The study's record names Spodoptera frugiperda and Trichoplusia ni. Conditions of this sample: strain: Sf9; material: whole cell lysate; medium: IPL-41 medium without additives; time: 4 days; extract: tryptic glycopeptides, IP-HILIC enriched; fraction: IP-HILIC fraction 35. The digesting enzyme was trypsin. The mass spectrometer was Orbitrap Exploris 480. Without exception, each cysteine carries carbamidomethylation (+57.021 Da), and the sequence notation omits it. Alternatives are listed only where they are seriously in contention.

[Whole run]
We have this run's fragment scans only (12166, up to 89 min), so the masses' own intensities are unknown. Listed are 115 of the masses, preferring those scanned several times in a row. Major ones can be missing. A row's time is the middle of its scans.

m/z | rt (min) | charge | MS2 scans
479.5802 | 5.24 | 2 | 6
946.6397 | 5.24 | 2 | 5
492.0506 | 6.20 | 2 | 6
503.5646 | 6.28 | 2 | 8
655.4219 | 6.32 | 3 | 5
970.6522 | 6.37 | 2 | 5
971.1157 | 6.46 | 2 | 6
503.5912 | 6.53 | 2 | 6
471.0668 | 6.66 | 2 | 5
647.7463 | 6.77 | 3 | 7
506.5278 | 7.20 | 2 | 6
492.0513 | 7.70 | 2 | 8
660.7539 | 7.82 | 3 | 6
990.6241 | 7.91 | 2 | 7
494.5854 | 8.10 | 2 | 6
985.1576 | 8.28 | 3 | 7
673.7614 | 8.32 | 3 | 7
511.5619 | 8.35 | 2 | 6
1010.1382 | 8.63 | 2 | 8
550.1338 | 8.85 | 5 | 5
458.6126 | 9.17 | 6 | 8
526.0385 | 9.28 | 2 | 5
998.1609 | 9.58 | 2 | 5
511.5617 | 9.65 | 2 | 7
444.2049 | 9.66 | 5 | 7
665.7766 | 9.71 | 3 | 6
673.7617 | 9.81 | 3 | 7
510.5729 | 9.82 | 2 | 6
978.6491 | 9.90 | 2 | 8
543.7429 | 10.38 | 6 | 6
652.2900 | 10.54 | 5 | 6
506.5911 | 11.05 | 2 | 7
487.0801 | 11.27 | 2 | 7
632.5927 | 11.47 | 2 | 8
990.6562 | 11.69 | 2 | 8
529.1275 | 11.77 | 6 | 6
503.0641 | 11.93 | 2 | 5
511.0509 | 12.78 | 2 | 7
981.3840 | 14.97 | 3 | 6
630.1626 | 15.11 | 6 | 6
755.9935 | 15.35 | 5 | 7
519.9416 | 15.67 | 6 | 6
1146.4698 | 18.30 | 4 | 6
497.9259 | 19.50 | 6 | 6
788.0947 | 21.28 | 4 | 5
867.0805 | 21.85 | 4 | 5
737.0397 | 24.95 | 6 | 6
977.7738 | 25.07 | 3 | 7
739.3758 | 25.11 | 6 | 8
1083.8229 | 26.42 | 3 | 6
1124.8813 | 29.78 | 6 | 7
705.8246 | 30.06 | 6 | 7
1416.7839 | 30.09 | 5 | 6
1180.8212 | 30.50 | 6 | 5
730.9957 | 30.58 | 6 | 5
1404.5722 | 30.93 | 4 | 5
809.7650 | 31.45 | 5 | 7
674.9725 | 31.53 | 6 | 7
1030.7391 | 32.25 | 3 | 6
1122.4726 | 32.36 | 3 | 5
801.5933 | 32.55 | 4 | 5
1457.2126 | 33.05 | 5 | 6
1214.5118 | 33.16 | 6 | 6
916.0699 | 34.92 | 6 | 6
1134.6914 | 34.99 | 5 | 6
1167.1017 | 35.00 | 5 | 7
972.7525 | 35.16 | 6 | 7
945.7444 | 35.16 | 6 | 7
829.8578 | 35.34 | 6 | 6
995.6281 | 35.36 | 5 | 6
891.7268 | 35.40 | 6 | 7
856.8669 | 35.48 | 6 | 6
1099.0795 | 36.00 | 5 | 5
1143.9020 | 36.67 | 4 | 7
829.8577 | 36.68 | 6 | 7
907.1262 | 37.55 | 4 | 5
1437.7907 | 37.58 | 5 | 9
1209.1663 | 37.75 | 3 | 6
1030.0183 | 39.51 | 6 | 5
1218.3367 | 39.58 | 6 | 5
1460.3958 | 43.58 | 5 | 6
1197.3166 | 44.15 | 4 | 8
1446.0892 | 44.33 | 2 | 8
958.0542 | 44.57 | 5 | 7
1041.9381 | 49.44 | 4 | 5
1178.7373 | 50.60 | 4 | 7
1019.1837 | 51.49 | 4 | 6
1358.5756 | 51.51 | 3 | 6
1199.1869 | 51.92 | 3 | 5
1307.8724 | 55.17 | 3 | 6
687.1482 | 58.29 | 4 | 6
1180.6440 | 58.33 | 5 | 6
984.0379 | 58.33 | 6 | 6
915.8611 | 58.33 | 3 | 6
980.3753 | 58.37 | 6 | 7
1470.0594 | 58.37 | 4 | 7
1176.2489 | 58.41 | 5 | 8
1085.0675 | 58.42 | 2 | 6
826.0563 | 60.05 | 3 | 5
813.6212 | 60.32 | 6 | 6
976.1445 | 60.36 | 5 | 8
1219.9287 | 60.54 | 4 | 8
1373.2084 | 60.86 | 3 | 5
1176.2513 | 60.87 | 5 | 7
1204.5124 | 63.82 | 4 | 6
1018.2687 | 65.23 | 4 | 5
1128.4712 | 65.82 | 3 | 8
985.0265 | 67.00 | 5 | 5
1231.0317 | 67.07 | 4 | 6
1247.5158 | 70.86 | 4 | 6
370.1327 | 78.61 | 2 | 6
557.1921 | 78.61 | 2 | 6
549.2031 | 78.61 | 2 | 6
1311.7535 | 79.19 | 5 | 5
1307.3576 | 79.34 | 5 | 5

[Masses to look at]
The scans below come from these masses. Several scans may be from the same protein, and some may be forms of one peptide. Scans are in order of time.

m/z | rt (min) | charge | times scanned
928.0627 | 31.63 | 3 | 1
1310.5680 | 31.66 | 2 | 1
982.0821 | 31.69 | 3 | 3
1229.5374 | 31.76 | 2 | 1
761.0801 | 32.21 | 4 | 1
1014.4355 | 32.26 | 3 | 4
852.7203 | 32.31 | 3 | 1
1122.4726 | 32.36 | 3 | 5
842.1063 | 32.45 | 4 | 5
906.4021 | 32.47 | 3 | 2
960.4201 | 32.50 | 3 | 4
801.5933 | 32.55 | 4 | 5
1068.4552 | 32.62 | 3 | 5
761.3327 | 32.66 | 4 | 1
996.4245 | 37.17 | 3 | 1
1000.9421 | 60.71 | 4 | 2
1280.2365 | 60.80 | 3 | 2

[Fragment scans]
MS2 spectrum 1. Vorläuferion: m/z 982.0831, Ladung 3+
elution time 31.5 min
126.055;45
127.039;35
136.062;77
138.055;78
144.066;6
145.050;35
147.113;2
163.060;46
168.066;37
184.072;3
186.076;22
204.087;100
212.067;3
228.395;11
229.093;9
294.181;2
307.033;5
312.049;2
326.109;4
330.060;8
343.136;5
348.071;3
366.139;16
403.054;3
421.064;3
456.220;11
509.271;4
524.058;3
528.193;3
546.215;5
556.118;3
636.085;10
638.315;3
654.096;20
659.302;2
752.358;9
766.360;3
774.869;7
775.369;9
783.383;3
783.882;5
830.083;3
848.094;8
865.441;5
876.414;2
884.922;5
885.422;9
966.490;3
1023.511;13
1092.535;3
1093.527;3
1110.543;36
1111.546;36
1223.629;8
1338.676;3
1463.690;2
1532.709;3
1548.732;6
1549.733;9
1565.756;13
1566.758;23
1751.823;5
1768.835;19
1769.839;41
What each peak is: 138.055 (oxonium HexNAc fragment); 144.066 (oxonium HexNAc fragment); 147.113 (y1); 168.066 (oxonium HexNAc-2H2O); 186.076 (oxonium HexNAc-H2O); 204.087 (oxonium HexNAc); 212.067 (b2-NH3); 229.093 (b2); 294.181 (y2); 326.109 (b3-NH3); 343.136 (b3); 366.139 (oxonium HexHexNAc); 456.220 (b4); 509.271 (y4); 528.193 (oxonium Hex2HexNAc); 638.315 (y5); 752.358 (y6); 783.383 (Y0++); 783.882 (Y0++ isotope); 865.441 (y7); 884.922 (Y1++); 885.422 (Y1++ isotope); 966.490 (y8); 1023.511 (y9); 1092.535 (y10-H2O); 1110.543 (y10); 1111.546 (y10 isotope); 1223.629 (y11); 1565.756 (Y0); 1566.758 (Y0 isotope); 1768.835 (Y1); 1769.839 (Y1 isotope)
Proposed peptide: NNN(HexNAc2Hex6)ISGTLNENTFK, probability 90%
From: SFRICE_040026 (SFRICE_040026, A0A2H1WNK9)

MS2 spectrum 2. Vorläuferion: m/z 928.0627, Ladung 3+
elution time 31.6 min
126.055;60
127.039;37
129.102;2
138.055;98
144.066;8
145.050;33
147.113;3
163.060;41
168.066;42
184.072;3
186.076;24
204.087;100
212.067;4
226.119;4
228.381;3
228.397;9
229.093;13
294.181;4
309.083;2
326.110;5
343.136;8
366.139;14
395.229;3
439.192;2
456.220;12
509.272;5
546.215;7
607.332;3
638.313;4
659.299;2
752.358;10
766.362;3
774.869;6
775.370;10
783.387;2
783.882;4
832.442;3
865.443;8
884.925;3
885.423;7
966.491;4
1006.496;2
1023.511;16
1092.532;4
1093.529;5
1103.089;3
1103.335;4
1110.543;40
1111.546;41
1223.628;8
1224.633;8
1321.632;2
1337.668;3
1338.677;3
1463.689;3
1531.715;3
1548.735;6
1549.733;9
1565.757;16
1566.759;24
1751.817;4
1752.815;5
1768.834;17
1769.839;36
What each peak is: 129.102 (y1-H2O); 138.055 (oxonium HexNAc fragment); 144.066 (oxonium HexNAc fragment); 147.113 (y1); 168.066 (oxonium HexNAc-2H2O); 186.076 (oxonium HexNAc-H2O); 204.087 (oxonium HexNAc); 212.067 (b2-NH3); 229.093 (b2); 294.181 (y2); 326.110 (b3-NH3); 343.136 (b3); 366.139 (oxonium HexHexNAc); 395.229 (y3); 439.192 (b4-NH3); 456.220 (b4); 509.272 (y4); 638.313 (y5); 752.358 (y6); 783.387 (Y0++); 783.882 (Y0++ isotope); 865.443 (y7); 884.925 (Y1++); 966.491 (y8); 1023.511 (y9); 1092.532 (y10-H2O); 1093.529 (y10-H2O isotope); 1110.543 (y10); 1111.546 (y10 isotope); 1223.628 (y11); 1224.633 (y11 isotope); 1337.668 (y12); 1338.677 (y12 isotope); 1565.757 (Y0); 1566.759 (Y0 isotope); 1768.834 (Y1); 1769.839 (Y1 isotope)
Proposed peptide: NNN(HexNAc2Hex5)ISGTLNENTFK, probability 90%
From: SFRICE_040026 (SFRICE_040026, A0A2H1WNK9)

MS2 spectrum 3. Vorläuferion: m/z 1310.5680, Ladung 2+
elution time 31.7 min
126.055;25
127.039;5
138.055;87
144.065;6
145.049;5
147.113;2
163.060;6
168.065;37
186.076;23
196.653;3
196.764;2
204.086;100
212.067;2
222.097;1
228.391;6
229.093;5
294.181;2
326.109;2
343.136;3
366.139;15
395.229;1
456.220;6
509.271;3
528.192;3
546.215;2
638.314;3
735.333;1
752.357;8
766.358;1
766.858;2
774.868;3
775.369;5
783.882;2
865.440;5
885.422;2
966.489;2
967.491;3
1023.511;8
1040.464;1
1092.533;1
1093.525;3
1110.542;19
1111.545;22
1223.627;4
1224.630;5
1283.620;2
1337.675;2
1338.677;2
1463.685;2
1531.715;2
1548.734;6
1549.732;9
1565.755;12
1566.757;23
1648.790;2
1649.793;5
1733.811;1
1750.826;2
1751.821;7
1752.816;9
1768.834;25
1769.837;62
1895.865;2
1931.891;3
What each peak is: 138.055 (oxonium HexNAc fragment); 144.065 (oxonium HexNAc fragment); 147.113 (y1); 168.065 (oxonium HexNAc-2H2O); 186.076 (oxonium HexNAc-H2O); 204.086 (oxonium HexNAc); 212.067 (b2-NH3); 229.093 (b2); 294.181 (y2); 326.109 (b3-NH3); 343.136 (b3); 366.139 (oxonium HexHexNAc); 395.229 (y3); 456.220 (b4); 509.271 (y4); 528.192 (oxonium Hex2HexNAc); 638.314 (y5); 735.333 (y6-NH3); 752.357 (y6); 865.440 (y7); 966.489 (y8); 967.491 (y8 isotope); 1023.511 (y9); 1040.464 (b10-NH3); 1092.533 (y10-H2O); 1093.525 (y10-NH3); 1110.542 (y10); 1111.545 (y10 isotope); 1223.627 (y11); 1224.630 (y11 isotope); 1337.675 (y12); 1338.677 (y12 isotope); 1565.755 (Y0); 1566.757 (Y0 isotope); 1768.834 (Y1)
Proposed peptide: NNN(HexNAc2Hex4)ISGTLNENTFK, probability 90%
From: SFRICE_040026 (SFRICE_040026, A0A2H1WNK9)

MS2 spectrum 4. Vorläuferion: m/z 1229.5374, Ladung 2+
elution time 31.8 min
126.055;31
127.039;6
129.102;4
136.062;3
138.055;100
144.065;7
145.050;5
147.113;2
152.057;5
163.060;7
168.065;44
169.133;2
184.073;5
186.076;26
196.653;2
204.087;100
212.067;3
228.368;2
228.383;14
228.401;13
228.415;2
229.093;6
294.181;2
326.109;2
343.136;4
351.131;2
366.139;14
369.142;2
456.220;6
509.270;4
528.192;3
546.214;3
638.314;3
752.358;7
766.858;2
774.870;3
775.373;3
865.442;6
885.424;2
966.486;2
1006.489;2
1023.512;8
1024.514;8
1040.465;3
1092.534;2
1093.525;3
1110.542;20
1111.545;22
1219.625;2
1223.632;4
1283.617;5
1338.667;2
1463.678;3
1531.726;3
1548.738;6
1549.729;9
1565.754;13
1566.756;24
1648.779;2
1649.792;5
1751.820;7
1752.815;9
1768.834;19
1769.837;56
What each peak is: 129.102 (y1-H2O); 138.055 (oxonium HexNAc fragment); 144.065 (oxonium HexNAc fragment); 147.113 (y1); 168.065 (oxonium HexNAc-2H2O); 186.076 (oxonium HexNAc-H2O); 204.087 (oxonium HexNAc); 212.067 (b2-NH3); 229.093 (b2); 294.181 (y2); 326.109 (b3-NH3); 343.136 (b3); 366.139 (oxonium HexHexNAc); 456.220 (b4); 509.270 (y4); 528.192 (oxonium Hex2HexNAc); 638.314 (y5); 752.358 (y6); 865.442 (y7); 966.486 (y8); 1006.489 (y9-NH3); 1023.512 (y9); 1024.514 (y9 isotope); 1040.465 (b10-NH3); 1092.534 (y10-H2O); 1093.525 (y10-NH3); 1110.542 (y10); 1111.545 (y10 isotope); 1223.632 (y11); 1565.754 (Y0); 1566.756 (Y0 isotope); 1768.834 (Y1)
Proposed peptide: NNN(HexNAc2Hex3)ISGTLNENTFK, probability 90%
From: SFRICE_040026 (SFRICE_040026, A0A2H1WNK9)

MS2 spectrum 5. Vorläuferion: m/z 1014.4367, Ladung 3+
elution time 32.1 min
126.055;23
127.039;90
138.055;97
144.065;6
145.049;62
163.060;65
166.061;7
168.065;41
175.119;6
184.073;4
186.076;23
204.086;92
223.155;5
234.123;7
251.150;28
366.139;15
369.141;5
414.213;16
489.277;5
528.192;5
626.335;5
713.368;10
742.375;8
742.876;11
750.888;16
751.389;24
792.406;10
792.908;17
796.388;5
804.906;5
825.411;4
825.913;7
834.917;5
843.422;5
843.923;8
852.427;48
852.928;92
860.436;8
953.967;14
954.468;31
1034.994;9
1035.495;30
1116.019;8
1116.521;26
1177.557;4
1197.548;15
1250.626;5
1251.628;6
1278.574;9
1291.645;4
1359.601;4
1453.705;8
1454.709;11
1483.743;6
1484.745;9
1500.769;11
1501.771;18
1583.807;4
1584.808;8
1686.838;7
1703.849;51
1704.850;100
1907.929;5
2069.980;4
What each peak is: 138.055 (oxonium HexNAc fragment); 144.065 (oxonium HexNAc fragment); 168.065 (oxonium HexNAc-2H2O); 175.119 (y1); 186.076 (oxonium HexNAc-H2O); 204.086 (oxonium HexNAc); 223.155 (a2); 251.150 (b2); 366.139 (oxonium HexHexNAc); 414.213 (b3); 489.277 (y4); 528.192 (oxonium Hex2HexNAc); 626.335 (y5); 713.368 (y6); 750.888 (Y0++); 751.389 (Y0++ isotope); 852.427 (Y1++); 852.928 (Y1++ isotope); 860.436 (y7); 953.967 (Y2++); 954.468 (Y2++ isotope); 1034.994 (Y3++); 1116.019 (Y4++); 1250.626 (y10); 1251.628 (y10 isotope); 1500.769 (Y0); 1501.771 (Y0 isotope); 1703.849 (Y1); 1704.850 (Y1 isotope)
Proposed peptide: LHYLN(HexNAc2Hex7)FSHNSIR, probability 90%
From: SFRICE_040026 (SFRICE_040026, A0A2H1WNK9)

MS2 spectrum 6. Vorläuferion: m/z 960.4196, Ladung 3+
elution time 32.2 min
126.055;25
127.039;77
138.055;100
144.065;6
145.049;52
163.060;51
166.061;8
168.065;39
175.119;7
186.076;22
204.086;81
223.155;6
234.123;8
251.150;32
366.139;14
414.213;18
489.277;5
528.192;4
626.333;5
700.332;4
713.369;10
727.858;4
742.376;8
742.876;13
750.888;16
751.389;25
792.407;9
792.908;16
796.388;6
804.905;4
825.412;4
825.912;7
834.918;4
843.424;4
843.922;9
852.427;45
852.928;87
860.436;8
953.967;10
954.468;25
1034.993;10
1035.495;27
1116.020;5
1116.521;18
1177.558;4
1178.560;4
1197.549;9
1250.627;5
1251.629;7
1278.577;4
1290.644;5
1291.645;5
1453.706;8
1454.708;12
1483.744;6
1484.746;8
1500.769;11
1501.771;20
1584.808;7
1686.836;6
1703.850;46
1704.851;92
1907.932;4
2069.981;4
What each peak is: 138.055 (oxonium HexNAc fragment); 144.065 (oxonium HexNAc fragment); 168.065 (oxonium HexNAc-2H2O); 175.119 (y1); 186.076 (oxonium HexNAc-H2O); 204.086 (oxonium HexNAc); 223.155 (a2); 251.150 (b2); 366.139 (oxonium HexHexNAc); 414.213 (b3); 489.277 (y4); 528.192 (oxonium Hex2HexNAc); 626.333 (y5); 713.369 (y6); 750.888 (Y0++); 751.389 (Y0++ isotope); 852.427 (Y1++); 852.928 (Y1++ isotope); 860.436 (y7); 953.967 (Y2++); 1034.993 (Y3++); 1116.020 (Y4++); 1250.627 (y10); 1251.629 (y10 isotope); 1500.769 (Y0); 1501.771 (Y0 isotope); 1703.850 (Y1); 1704.851 (Y1 isotope)
Proposed peptide: LHYLN(HexNAc2Hex6)FSHNSIR, probability 90%
From: SFRICE_040026 (SFRICE_040026, A0A2H1WNK9)

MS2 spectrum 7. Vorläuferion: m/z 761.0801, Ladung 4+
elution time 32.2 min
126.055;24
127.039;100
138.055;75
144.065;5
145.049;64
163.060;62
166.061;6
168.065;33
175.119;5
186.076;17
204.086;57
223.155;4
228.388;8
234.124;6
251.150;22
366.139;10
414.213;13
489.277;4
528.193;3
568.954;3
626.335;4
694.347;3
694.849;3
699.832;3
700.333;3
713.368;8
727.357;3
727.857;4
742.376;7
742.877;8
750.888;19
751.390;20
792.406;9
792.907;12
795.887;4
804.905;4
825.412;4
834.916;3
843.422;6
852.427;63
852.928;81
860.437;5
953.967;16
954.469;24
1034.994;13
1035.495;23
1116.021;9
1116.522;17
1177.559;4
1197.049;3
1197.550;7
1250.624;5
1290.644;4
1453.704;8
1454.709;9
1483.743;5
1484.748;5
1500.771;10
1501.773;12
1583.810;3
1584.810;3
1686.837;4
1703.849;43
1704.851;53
What each peak is: 138.055 (oxonium HexNAc fragment); 144.065 (oxonium HexNAc fragment); 168.065 (oxonium HexNAc-2H2O); 175.119 (y1); 186.076 (oxonium HexNAc-H2O); 204.086 (oxonium HexNAc); 223.155 (a2); 251.150 (b2); 366.139 (oxonium HexHexNAc); 414.213 (b3); 489.277 (y4); 528.193 (oxonium Hex2HexNAc); 626.335 (y5); 694.347 (y11++); 694.849 (y11++ isotope); 713.368 (y6); 750.888 (Y0++); 751.390 (Y0++ isotope); 852.427 (Y1++); 852.928 (Y1++ isotope); 860.437 (y7); 953.967 (Y2++); 954.469 (Y2++ isotope); 1034.994 (Y3++); 1035.495 (Y3++ isotope); 1116.021 (Y4++); 1116.522 (Y4++ isotope); 1197.049 (Y5++); 1197.550 (Y5++ isotope); 1250.624 (y10); 1500.771 (Y0); 1501.773 (Y0 isotope); 1703.849 (Y1); 1704.851 (Y1 isotope)
Proposed peptide: LHYLN(HexNAc2Hex7)FSHNSIR, probability 90%
From: SFRICE_040026 (SFRICE_040026, A0A2H1WNK9)

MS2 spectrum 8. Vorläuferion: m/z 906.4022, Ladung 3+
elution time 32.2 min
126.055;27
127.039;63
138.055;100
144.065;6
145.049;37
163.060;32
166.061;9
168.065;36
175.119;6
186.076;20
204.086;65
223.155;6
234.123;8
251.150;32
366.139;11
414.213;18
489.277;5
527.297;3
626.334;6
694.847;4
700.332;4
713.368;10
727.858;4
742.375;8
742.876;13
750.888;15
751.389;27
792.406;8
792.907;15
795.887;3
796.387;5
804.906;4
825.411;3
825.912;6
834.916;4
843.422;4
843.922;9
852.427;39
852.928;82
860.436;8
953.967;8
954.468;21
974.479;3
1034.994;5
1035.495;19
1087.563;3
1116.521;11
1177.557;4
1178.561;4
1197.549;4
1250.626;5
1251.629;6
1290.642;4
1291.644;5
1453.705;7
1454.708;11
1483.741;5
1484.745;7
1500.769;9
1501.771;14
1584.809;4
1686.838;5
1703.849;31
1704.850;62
What each peak is: 138.055 (oxonium HexNAc fragment); 144.065 (oxonium HexNAc fragment); 168.065 (oxonium HexNAc-2H2O); 175.119 (y1); 186.076 (oxonium HexNAc-H2O); 204.086 (oxonium HexNAc); 223.155 (a2); 251.150 (b2); 366.139 (oxonium HexHexNAc); 414.213 (b3); 489.277 (y4); 527.297 (b4); 626.334 (y5); 713.368 (y6); 750.888 (Y0++); 751.389 (Y0++ isotope); 852.427 (Y1++); 860.436 (y7); 953.967 (Y2++); 974.479 (y8); 1034.994 (Y3++); 1087.563 (y9); 1250.626 (y10); 1251.629 (y10 isotope); 1500.769 (Y0); 1501.771 (Y0 isotope); 1703.849 (Y1); 1704.850 (Y1 isotope)
Proposed peptide: LHYLN(HexNAc2Hex5)FSHNSIR, probability 90%
From: SFRICE_040026 (SFRICE_040026, A0A2H1WNK9)

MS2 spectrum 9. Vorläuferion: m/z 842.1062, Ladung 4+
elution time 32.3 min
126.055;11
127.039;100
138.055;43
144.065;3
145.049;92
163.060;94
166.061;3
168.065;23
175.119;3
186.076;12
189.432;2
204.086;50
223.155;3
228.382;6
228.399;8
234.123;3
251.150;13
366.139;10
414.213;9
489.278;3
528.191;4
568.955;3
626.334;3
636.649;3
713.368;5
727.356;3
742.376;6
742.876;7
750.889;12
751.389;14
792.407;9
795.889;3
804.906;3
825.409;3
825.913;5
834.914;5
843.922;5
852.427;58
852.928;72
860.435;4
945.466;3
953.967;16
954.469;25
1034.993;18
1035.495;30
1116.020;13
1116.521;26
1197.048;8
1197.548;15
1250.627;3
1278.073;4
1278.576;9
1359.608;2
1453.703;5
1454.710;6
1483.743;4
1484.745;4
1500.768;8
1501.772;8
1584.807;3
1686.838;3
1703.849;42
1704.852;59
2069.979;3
What each peak is: 138.055 (oxonium HexNAc fragment); 144.065 (oxonium HexNAc fragment); 168.065 (oxonium HexNAc-2H2O); 175.119 (y1); 186.076 (oxonium HexNAc-H2O); 204.086 (oxonium HexNAc); 223.155 (a2); 251.150 (b2); 366.139 (oxonium HexHexNAc); 414.213 (b3); 489.278 (y4); 528.191 (oxonium Hex2HexNAc); 626.334 (y5); 713.368 (y6); 750.889 (Y0++); 751.389 (Y0++ isotope); 852.427 (Y1++); 852.928 (Y1++ isotope); 860.435 (y7); 953.967 (Y2++); 954.469 (Y2++ isotope); 1034.993 (Y3++); 1035.495 (Y3++ isotope); 1116.020 (Y4++); 1116.521 (Y4++ isotope); 1197.048 (Y5++); 1197.548 (Y5++ isotope); 1250.627 (y10); 1500.768 (Y0); 1501.772 (Y0 isotope); 1703.849 (Y1); 1704.852 (Y1 isotope)
Proposed peptide: LHYLN(HexNAc2Hex9)FSHNSIR, probability 90%
From: SFRICE_040026 (SFRICE_040026, A0A2H1WNK9)

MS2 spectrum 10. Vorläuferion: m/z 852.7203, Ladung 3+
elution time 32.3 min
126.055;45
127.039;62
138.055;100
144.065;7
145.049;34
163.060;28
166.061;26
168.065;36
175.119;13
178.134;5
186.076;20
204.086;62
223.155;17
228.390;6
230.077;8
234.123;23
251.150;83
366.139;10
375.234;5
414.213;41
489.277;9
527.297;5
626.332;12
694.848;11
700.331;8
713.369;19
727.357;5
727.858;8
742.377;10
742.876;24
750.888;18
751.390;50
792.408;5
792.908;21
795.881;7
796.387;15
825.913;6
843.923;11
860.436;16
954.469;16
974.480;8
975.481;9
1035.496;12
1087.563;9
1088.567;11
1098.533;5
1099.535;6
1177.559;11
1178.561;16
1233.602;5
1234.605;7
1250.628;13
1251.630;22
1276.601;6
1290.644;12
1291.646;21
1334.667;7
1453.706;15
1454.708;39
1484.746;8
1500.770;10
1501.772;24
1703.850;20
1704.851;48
What each peak is: 138.055 (oxonium HexNAc fragment); 144.065 (oxonium HexNAc fragment); 168.065 (oxonium HexNAc-2H2O); 175.119 (y1); 186.076 (oxonium HexNAc-H2O); 204.086 (oxonium HexNAc); 223.155 (a2); 251.150 (b2); 366.139 (oxonium HexHexNAc); 375.234 (y3); 414.213 (b3); 489.277 (y4); 527.297 (b4); 626.332 (y5); 713.369 (y6); 750.888 (Y0++); 751.390 (Y0++ isotope); 860.436 (y7); 974.480 (y8); 975.481 (y8 isotope); 1087.563 (y9); 1088.567 (y9 isotope); 1233.602 (y10-NH3); 1234.605 (y10-NH3 isotope); 1250.628 (y10); 1251.630 (y10 isotope); 1500.770 (Y0); 1501.772 (Y0 isotope); 1703.850 (Y1); 1704.851 (Y1 isotope)
Proposed peptide: LHYLN(HexNAc2Hex4)FSHNSIR at M+1, probability 90%
From: SFRICE_040026 (SFRICE_040026, A0A2H1WNK9)

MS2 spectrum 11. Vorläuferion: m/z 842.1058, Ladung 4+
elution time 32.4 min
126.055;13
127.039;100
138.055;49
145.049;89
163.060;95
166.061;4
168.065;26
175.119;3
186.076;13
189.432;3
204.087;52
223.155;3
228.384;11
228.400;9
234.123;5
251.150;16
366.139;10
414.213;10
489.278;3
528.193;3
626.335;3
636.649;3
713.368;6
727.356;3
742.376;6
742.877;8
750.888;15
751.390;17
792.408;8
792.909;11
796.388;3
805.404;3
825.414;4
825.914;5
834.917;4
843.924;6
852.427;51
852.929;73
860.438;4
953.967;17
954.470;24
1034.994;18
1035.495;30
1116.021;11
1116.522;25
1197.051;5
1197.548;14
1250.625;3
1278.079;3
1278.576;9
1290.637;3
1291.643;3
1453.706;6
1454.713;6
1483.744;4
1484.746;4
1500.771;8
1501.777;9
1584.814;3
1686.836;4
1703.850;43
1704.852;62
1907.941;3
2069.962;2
What each peak is: 138.055 (oxonium HexNAc fragment); 168.065 (oxonium HexNAc-2H2O); 175.119 (y1); 186.076 (oxonium HexNAc-H2O); 204.087 (oxonium HexNAc); 223.155 (a2); 251.150 (b2); 366.139 (oxonium HexHexNAc); 414.213 (b3); 489.278 (y4); 528.193 (oxonium Hex2HexNAc); 626.335 (y5); 713.368 (y6); 750.888 (Y0++); 751.390 (Y0++ isotope); 852.427 (Y1++); 852.929 (Y1++ isotope); 860.438 (y7); 953.967 (Y2++); 954.470 (Y2++ isotope); 1034.994 (Y3++); 1035.495 (Y3++ isotope); 1116.021 (Y4++); 1116.522 (Y4++ isotope); 1197.051 (Y5++); 1197.548 (Y5++ isotope); 1250.625 (y10); 1500.771 (Y0); 1501.777 (Y0 isotope); 1703.850 (Y1); 1704.852 (Y1 isotope)
Proposed peptide: LHYLN(HexNAc2Hex9)FSHNSIR, probability 90%
From: SFRICE_040026 (SFRICE_040026, A0A2H1WNK9)

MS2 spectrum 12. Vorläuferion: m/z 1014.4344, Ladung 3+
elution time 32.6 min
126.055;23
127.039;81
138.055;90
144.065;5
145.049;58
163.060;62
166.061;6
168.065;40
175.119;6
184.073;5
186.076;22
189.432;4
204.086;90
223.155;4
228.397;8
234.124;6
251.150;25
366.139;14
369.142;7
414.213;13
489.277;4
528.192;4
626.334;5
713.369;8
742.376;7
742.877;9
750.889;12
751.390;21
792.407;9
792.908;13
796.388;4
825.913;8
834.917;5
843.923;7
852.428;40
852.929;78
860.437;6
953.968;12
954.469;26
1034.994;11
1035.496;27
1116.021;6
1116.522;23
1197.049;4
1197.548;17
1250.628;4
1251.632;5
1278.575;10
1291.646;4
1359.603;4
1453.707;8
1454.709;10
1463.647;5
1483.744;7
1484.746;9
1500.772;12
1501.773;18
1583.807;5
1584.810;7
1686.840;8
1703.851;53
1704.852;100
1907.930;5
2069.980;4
What each peak is: 138.055 (oxonium HexNAc fragment); 144.065 (oxonium HexNAc fragment); 168.065 (oxonium HexNAc-2H2O); 175.119 (y1); 186.076 (oxonium HexNAc-H2O); 204.086 (oxonium HexNAc); 223.155 (a2); 251.150 (b2); 366.139 (oxonium HexHexNAc); 414.213 (b3); 489.277 (y4); 528.192 (oxonium Hex2HexNAc); 626.334 (y5); 713.369 (y6); 750.889 (Y0++); 751.390 (Y0++ isotope); 852.428 (Y1++); 852.929 (Y1++ isotope); 860.437 (y7); 953.968 (Y2++); 954.469 (Y2++ isotope); 1034.994 (Y3++); 1116.021 (Y4++); 1197.049 (Y5++); 1250.628 (y10); 1251.632 (y10 isotope); 1500.772 (Y0); 1501.773 (Y0 isotope); 1703.851 (Y1); 1704.852 (Y1 isotope)
Proposed peptide: LHYLN(HexNAc2Hex7)FSHNSIR, probability 90%
From: SFRICE_040026 (SFRICE_040026, A0A2H1WNK9)

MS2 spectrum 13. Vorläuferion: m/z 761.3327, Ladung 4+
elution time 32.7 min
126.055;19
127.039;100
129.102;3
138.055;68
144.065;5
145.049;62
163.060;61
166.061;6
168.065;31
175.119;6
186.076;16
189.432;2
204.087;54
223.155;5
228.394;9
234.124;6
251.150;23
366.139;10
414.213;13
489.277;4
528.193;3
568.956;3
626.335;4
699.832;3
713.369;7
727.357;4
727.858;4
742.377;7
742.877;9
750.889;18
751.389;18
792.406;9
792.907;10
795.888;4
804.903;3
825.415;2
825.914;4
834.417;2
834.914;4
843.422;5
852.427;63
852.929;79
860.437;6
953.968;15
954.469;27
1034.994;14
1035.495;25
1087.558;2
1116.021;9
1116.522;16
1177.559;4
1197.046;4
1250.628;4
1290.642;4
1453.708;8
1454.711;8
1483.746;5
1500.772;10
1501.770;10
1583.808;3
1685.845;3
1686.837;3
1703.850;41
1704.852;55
What each peak is: 138.055 (oxonium HexNAc fragment); 144.065 (oxonium HexNAc fragment); 168.065 (oxonium HexNAc-2H2O); 175.119 (y1); 186.076 (oxonium HexNAc-H2O); 204.087 (oxonium HexNAc); 223.155 (a2); 251.150 (b2); 366.139 (oxonium HexHexNAc); 414.213 (b3); 489.277 (y4); 528.193 (oxonium Hex2HexNAc); 626.335 (y5); 713.369 (y6); 750.889 (Y0++); 751.389 (Y0++ isotope); 852.427 (Y1++); 852.929 (Y1++ isotope); 860.437 (y7); 953.968 (Y2++); 954.469 (Y2++ isotope); 1034.994 (Y3++); 1035.495 (Y3++ isotope); 1087.558 (y9); 1116.021 (Y4++); 1116.522 (Y4++ isotope); 1197.046 (Y5++); 1250.628 (y10); 1500.772 (Y0); 1501.770 (Y0 isotope); 1703.850 (Y1); 1704.852 (Y1 isotope)
Proposed peptide: LHYLN(HexNAc2Hex7)FSHNSIR at M+1, probability 90%
From: SFRICE_040026 (SFRICE_040026, A0A2H1WNK9)

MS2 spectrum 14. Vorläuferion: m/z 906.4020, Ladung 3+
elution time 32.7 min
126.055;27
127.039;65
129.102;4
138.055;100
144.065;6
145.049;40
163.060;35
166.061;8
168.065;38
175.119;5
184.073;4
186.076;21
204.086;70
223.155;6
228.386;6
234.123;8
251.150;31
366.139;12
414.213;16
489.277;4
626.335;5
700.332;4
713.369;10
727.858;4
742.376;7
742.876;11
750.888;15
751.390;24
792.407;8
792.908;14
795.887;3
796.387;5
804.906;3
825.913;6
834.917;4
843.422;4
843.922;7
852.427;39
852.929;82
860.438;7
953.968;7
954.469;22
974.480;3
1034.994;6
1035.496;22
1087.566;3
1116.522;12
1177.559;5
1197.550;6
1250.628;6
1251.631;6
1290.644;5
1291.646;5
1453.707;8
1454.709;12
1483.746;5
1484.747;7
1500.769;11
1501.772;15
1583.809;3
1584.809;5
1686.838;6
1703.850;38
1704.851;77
What each peak is: 138.055 (oxonium HexNAc fragment); 144.065 (oxonium HexNAc fragment); 168.065 (oxonium HexNAc-2H2O); 175.119 (y1); 186.076 (oxonium HexNAc-H2O); 204.086 (oxonium HexNAc); 223.155 (a2); 251.150 (b2); 366.139 (oxonium HexHexNAc); 414.213 (b3); 489.277 (y4); 626.335 (y5); 713.369 (y6); 750.888 (Y0++); 751.390 (Y0++ isotope); 852.427 (Y1++); 860.438 (y7); 953.968 (Y2++); 974.480 (y8); 1034.994 (Y3++); 1087.566 (y9); 1250.628 (y10); 1251.631 (y10 isotope); 1500.769 (Y0); 1501.772 (Y0 isotope); 1703.850 (Y1); 1704.851 (Y1 isotope)
Proposed peptide: LHYLN(HexNAc2Hex5)FSHNSIR, probability 90%
From: SFRICE_040026 (SFRICE_040026, A0A2H1WNK9)

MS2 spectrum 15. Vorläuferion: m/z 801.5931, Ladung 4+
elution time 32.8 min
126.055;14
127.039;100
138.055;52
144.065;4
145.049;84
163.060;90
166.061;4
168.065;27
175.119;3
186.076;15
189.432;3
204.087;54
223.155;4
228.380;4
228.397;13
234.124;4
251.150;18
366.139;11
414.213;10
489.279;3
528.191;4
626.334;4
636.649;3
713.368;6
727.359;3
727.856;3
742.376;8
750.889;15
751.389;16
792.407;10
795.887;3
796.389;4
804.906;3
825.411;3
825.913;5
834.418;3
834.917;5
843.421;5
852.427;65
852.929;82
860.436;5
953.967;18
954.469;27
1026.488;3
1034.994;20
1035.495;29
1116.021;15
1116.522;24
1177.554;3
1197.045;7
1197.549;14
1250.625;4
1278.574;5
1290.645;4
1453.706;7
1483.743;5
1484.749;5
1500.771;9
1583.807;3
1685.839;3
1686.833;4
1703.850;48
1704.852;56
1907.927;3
What each peak is: 138.055 (oxonium HexNAc fragment); 144.065 (oxonium HexNAc fragment); 168.065 (oxonium HexNAc-2H2O); 175.119 (y1); 186.076 (oxonium HexNAc-H2O); 204.087 (oxonium HexNAc); 223.155 (a2); 251.150 (b2); 366.139 (oxonium HexHexNAc); 414.213 (b3); 489.279 (y4); 528.191 (oxonium Hex2HexNAc); 626.334 (y5); 713.368 (y6); 750.889 (Y0++); 751.389 (Y0++ isotope); 852.427 (Y1++); 852.929 (Y1++ isotope); 860.436 (y7); 953.967 (Y2++); 954.469 (Y2++ isotope); 1034.994 (Y3++); 1035.495 (Y3++ isotope); 1116.021 (Y4++); 1116.522 (Y4++ isotope); 1197.045 (Y5++); 1197.549 (Y5++ isotope); 1250.625 (y10); 1500.771 (Y0); 1703.850 (Y1); 1704.852 (Y1 isotope)
Proposed peptide: LHYLN(HexNAc2Hex8)FSHNSIR, probability 90%
From: SFRICE_040026 (SFRICE_040026, A0A2H1WNK9)

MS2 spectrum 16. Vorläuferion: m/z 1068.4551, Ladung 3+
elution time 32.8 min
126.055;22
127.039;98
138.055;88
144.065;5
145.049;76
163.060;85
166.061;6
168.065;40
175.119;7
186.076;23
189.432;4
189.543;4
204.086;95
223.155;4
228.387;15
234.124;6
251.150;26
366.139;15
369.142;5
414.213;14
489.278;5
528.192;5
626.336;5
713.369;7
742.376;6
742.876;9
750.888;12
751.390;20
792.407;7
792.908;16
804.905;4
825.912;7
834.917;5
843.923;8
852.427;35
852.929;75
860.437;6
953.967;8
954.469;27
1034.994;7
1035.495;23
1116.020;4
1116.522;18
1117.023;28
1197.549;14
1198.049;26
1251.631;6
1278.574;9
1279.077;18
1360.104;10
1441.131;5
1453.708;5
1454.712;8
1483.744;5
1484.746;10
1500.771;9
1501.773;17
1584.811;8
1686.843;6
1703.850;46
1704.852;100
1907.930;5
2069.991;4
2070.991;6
What each peak is: 138.055 (oxonium HexNAc fragment); 144.065 (oxonium HexNAc fragment); 168.065 (oxonium HexNAc-2H2O); 175.119 (y1); 186.076 (oxonium HexNAc-H2O); 204.086 (oxonium HexNAc); 223.155 (a2); 251.150 (b2); 366.139 (oxonium HexHexNAc); 414.213 (b3); 489.278 (y4); 528.192 (oxonium Hex2HexNAc); 626.336 (y5); 713.369 (y6); 750.888 (Y0++); 751.390 (Y0++ isotope); 852.427 (Y1++); 860.437 (y7); 953.967 (Y2++); 1034.994 (Y3++); 1116.020 (Y4++); 1500.771 (Y0); 1703.850 (Y1)
Proposed peptide: LHYLN(HexNAc2Hex8)FSHNSIR, probability 90%
From: SFRICE_040026 (SFRICE_040026, A0A2H1WNK9)

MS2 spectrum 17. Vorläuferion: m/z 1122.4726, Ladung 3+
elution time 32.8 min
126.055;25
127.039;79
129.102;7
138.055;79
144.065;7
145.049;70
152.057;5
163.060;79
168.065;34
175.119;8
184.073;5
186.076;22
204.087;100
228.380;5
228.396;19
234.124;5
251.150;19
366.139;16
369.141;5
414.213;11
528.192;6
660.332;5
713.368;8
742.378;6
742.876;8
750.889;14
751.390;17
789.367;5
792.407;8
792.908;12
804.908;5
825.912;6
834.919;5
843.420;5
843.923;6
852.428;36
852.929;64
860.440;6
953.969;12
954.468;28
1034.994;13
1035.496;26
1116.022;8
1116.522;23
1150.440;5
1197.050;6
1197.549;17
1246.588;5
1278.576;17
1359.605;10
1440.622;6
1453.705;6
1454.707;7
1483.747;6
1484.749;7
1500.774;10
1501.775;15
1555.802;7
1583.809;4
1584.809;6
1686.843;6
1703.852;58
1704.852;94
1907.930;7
What each peak is: 138.055 (oxonium HexNAc fragment); 144.065 (oxonium HexNAc fragment); 168.065 (oxonium HexNAc-2H2O); 175.119 (y1); 186.076 (oxonium HexNAc-H2O); 204.087 (oxonium HexNAc); 251.150 (b2); 366.139 (oxonium HexHexNAc); 414.213 (b3); 528.192 (oxonium Hex2HexNAc); 713.368 (y6); 750.889 (Y0++); 751.390 (Y0++ isotope); 852.428 (Y1++); 852.929 (Y1++ isotope); 860.440 (y7); 953.969 (Y2++); 1034.994 (Y3++); 1035.496 (Y3++ isotope); 1116.022 (Y4++); 1197.050 (Y5++); 1500.774 (Y0); 1501.775 (Y0 isotope); 1703.852 (Y1); 1704.852 (Y1 isotope)
Proposed peptide: LHYLN(HexNAc2Hex9)FSHNSIR, probability 90%
From: SFRICE_040026 (SFRICE_040026, A0A2H1WNK9)

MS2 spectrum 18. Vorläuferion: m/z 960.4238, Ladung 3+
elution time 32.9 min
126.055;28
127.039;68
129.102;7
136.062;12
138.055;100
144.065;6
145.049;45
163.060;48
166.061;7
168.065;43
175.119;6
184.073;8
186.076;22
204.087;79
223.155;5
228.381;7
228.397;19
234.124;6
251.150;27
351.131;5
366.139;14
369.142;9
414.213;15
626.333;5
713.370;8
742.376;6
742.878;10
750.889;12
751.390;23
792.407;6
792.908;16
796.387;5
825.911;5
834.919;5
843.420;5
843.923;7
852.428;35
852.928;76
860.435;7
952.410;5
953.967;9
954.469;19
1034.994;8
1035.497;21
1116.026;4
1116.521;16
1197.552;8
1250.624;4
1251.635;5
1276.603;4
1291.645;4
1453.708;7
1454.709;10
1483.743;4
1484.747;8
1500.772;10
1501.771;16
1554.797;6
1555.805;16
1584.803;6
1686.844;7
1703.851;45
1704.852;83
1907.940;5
What each peak is: 138.055 (oxonium HexNAc fragment); 144.065 (oxonium HexNAc fragment); 168.065 (oxonium HexNAc-2H2O); 175.119 (y1); 186.076 (oxonium HexNAc-H2O); 204.087 (oxonium HexNAc); 223.155 (a2); 251.150 (b2); 366.139 (oxonium HexHexNAc); 414.213 (b3); 626.333 (y5); 713.370 (y6); 750.889 (Y0++); 852.428 (Y1++); 860.435 (y7); 953.967 (Y2++); 954.469 (Y2++ isotope); 1034.994 (Y3++); 1116.026 (Y4++); 1250.624 (y10); 1251.635 (y10 isotope); 1500.772 (Y0); 1501.771 (Y0 isotope); 1703.851 (Y1); 1704.852 (Y1 isotope)
Proposed peptide: LHYLN(HexNAc2Hex6)FSHNSIR, probability 90%
From: SFRICE_040026 (SFRICE_040026, A0A2H1WNK9)

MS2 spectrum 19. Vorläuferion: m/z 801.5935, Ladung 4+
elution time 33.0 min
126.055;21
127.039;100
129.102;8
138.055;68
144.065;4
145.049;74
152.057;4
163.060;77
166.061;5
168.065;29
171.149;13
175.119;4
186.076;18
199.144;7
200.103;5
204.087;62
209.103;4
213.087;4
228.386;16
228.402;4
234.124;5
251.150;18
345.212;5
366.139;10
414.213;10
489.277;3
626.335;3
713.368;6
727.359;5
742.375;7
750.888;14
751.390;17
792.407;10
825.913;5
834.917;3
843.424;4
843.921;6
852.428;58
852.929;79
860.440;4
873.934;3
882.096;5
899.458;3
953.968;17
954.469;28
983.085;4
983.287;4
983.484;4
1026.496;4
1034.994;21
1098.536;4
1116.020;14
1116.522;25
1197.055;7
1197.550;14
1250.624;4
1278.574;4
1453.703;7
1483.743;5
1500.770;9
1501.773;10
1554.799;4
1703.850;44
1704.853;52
What each peak is: 138.055 (oxonium HexNAc fragment); 144.065 (oxonium HexNAc fragment); 168.065 (oxonium HexNAc-2H2O); 175.119 (y1); 186.076 (oxonium HexNAc-H2O); 204.087 (oxonium HexNAc); 251.150 (b2); 366.139 (oxonium HexHexNAc); 414.213 (b3); 489.277 (y4); 626.335 (y5); 713.368 (y6); 750.888 (Y0++); 751.390 (Y0++ isotope); 852.428 (Y1++); 852.929 (Y1++ isotope); 860.440 (y7); 953.968 (Y2++); 954.469 (Y2++ isotope); 1034.994 (Y3++); 1116.020 (Y4++); 1116.522 (Y4++ isotope); 1197.055 (Y5++); 1197.550 (Y5++ isotope); 1250.624 (y10); 1500.770 (Y0); 1501.773 (Y0 isotope); 1703.850 (Y1); 1704.853 (Y1 isotope)
Proposed peptide: LHYLN(HexNAc2Hex8)FSHNSIR, probability 90%
From: SFRICE_040026 (SFRICE_040026, A0A2H1WNK9)

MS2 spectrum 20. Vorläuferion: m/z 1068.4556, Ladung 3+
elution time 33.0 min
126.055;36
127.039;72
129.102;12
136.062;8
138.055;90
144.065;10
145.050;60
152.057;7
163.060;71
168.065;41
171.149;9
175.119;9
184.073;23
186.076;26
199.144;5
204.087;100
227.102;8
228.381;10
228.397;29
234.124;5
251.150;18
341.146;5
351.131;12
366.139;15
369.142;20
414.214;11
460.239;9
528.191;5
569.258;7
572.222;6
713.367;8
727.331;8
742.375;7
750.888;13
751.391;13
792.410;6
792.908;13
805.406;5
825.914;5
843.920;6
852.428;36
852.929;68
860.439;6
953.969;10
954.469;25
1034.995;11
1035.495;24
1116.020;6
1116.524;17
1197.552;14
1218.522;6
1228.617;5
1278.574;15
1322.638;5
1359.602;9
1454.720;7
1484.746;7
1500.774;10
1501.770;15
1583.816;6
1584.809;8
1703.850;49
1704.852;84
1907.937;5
What each peak is: 138.055 (oxonium HexNAc fragment); 144.065 (oxonium HexNAc fragment); 168.065 (oxonium HexNAc-2H2O); 175.119 (y1); 186.076 (oxonium HexNAc-H2O); 204.087 (oxonium HexNAc); 251.150 (b2); 366.139 (oxonium HexHexNAc); 414.214 (b3); 528.191 (oxonium Hex2HexNAc); 713.367 (y6); 750.888 (Y0++); 751.391 (Y0++ isotope); 852.428 (Y1++); 852.929 (Y1++ isotope); 860.439 (y7); 953.969 (Y2++); 1034.995 (Y3++); 1035.495 (Y3++ isotope); 1116.020 (Y4++); 1500.774 (Y0); 1501.770 (Y0 isotope); 1703.850 (Y1); 1704.852 (Y1 isotope)
Proposed peptide: LHYLN(HexNAc2Hex8)FSHNSIR, probability 90%
From: SFRICE_040026 (SFRICE_040026, A0A2H1WNK9)

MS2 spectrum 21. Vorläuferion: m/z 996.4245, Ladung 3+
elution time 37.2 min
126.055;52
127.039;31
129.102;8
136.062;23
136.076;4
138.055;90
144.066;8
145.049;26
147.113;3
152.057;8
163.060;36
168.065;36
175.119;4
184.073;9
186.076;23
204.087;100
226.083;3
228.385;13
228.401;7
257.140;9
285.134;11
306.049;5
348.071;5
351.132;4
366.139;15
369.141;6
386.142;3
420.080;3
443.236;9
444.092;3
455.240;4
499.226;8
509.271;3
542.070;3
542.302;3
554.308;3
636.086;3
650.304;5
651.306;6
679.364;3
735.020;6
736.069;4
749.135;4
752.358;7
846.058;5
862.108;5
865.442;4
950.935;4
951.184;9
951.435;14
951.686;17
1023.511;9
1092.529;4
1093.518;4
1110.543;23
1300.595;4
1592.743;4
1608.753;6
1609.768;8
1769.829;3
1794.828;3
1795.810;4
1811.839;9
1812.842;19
What each peak is: -
Proposed peptide: unidentified

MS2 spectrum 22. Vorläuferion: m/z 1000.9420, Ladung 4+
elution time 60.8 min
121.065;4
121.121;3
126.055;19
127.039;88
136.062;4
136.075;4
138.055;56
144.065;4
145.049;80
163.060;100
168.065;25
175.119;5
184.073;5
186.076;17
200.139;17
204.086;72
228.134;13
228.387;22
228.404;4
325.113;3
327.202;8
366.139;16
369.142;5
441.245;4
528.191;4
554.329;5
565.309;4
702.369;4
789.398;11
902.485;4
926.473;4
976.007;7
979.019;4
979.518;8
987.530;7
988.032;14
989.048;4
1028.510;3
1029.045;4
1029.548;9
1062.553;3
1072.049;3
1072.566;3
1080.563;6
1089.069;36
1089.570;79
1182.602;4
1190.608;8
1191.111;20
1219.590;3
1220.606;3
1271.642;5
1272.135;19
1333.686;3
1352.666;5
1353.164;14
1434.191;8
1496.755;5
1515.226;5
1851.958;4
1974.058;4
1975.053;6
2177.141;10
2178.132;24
What each peak is: 136.075 (Imm-Y); 138.055 (oxonium HexNAc fragment); 144.065 (oxonium HexNAc fragment); 168.065 (oxonium HexNAc-2H2O); 175.119 (y1); 186.076 (oxonium HexNAc-H2O); 200.139 (a2); 204.086 (oxonium HexNAc); 228.134 (b2); 327.202 (b3); 366.139 (oxonium HexHexNAc); 441.245 (b4); 528.191 (oxonium Hex2HexNAc); 554.329 (b5); 565.309 (y4); 702.369 (y5); 789.398 (y6); 902.485 (y7); 987.530 (Y0++); 988.032 (Y0++ isotope); 1089.069 (Y1++); 1089.570 (Y1++ isotope); 1190.608 (Y2++); 1191.111 (Y2++ isotope); 1271.642 (Y3++); 1352.666 (Y4++); 1353.164 (Y4++ isotope); 1974.058 (Y0); 1975.053 (Y0 isotope); 2177.141 (Y1); 2178.132 (Y1 isotope)
Proposed peptide: NLVNLQYLN(HexNAc2Hex10)ISHNYIR, probability 90%
From: SFRICE_040026 (SFRICE_040026, A0A2H1WNK9)

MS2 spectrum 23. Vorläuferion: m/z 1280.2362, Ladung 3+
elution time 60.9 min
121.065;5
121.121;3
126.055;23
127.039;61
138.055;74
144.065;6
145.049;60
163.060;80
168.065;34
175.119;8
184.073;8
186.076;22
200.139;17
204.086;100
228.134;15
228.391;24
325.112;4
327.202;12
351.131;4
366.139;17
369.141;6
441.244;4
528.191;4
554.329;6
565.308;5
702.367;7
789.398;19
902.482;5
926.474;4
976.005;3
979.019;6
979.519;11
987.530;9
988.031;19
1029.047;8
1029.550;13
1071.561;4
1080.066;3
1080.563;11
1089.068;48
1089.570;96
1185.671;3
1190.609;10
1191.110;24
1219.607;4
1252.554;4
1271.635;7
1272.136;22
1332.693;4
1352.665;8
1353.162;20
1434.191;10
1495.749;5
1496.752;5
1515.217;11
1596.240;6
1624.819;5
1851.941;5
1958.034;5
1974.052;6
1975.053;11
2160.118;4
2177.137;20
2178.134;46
What each peak is: 138.055 (oxonium HexNAc fragment); 144.065 (oxonium HexNAc fragment); 168.065 (oxonium HexNAc-2H2O); 175.119 (y1); 186.076 (oxonium HexNAc-H2O); 200.139 (a2); 204.086 (oxonium HexNAc); 228.134 (b2); 327.202 (b3); 366.139 (oxonium HexHexNAc); 441.244 (b4); 528.191 (oxonium Hex2HexNAc); 554.329 (b5); 565.308 (y4); 702.367 (y5); 789.398 (y6); 902.482 (y7); 987.530 (Y0++); 988.031 (Y0++ isotope); 1089.068 (Y1++); 1089.570 (Y1++ isotope); 1185.671 (b10); 1190.609 (Y2++); 1191.110 (Y2++ isotope); 1271.635 (Y3++); 1352.665 (Y4++); 1353.162 (Y4++ isotope); 1974.052 (Y0); 1975.053 (Y0 isotope); 2177.137 (Y1); 2178.134 (Y1 isotope)
Proposed peptide: NLVNLQYLN(HexNAc2Hex9)ISHNYIR, probability 90%
From: SFRICE_040026 (SFRICE_040026, A0A2H1WNK9)

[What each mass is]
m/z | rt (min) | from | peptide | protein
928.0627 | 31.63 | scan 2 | NNN(HexNAc2Hex5)ISGTLNENTFK | SFRICE_040026 (A0A2H1WNK9)
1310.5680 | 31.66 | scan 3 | NNN(HexNAc2Hex4)ISGTLNENTFK | SFRICE_040026 (A0A2H1WNK9)
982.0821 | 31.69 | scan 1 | NNN(HexNAc2Hex6)ISGTLNENTFK | SFRICE_040026 (A0A2H1WNK9)
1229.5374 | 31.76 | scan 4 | NNN(HexNAc2Hex3)ISGTLNENTFK | SFRICE_040026 (A0A2H1WNK9)
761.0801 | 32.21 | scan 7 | LHYLN(HexNAc2Hex7)FSHNSIR | SFRICE_040026 (A0A2H1WNK9)
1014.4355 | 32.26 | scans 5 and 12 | LHYLN(HexNAc2Hex7)FSHNSIR | SFRICE_040026 (A0A2H1WNK9)
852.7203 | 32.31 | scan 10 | LHYLN(HexNAc2Hex4)FSHNSIR at M+1 | SFRICE_040026 (A0A2H1WNK9)
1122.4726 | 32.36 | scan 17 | LHYLN(HexNAc2Hex9)FSHNSIR | SFRICE_040026 (A0A2H1WNK9)
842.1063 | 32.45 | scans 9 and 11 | LHYLN(HexNAc2Hex9)FSHNSIR | SFRICE_040026 (A0A2H1WNK9)
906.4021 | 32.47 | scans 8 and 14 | LHYLN(HexNAc2Hex5)FSHNSIR | SFRICE_040026 (A0A2H1WNK9)
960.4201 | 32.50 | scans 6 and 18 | LHYLN(HexNAc2Hex6)FSHNSIR | SFRICE_040026 (A0A2H1WNK9)
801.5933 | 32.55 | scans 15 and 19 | LHYLN(HexNAc2Hex8)FSHNSIR | SFRICE_040026 (A0A2H1WNK9)
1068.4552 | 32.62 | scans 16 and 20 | LHYLN(HexNAc2Hex8)FSHNSIR | SFRICE_040026 (A0A2H1WNK9)
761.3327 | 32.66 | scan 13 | LHYLN(HexNAc2Hex7)FSHNSIR at M+1 | SFRICE_040026 (A0A2H1WNK9)
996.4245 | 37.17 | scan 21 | no label | -
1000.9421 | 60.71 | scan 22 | NLVNLQYLN(HexNAc2Hex10)ISHNYIR | SFRICE_040026 (A0A2H1WNK9)
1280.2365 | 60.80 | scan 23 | NLVNLQYLN(HexNAc2Hex9)ISHNYIR | SFRICE_040026 (A0A2H1WNK9)

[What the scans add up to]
- Scans 1, 2, 3, 4, 5, 6, 7, 8, 9, 10, 11, 12, 13, 14, 15, 16, 17, 18, 19, 20, 22 and 23: 3 peptides of SFRICE_040026 (SFRICE_040026, A0A2H1WNK9). These scans cover residues 145-160, 320-331 and 350-363 of its 938 residues.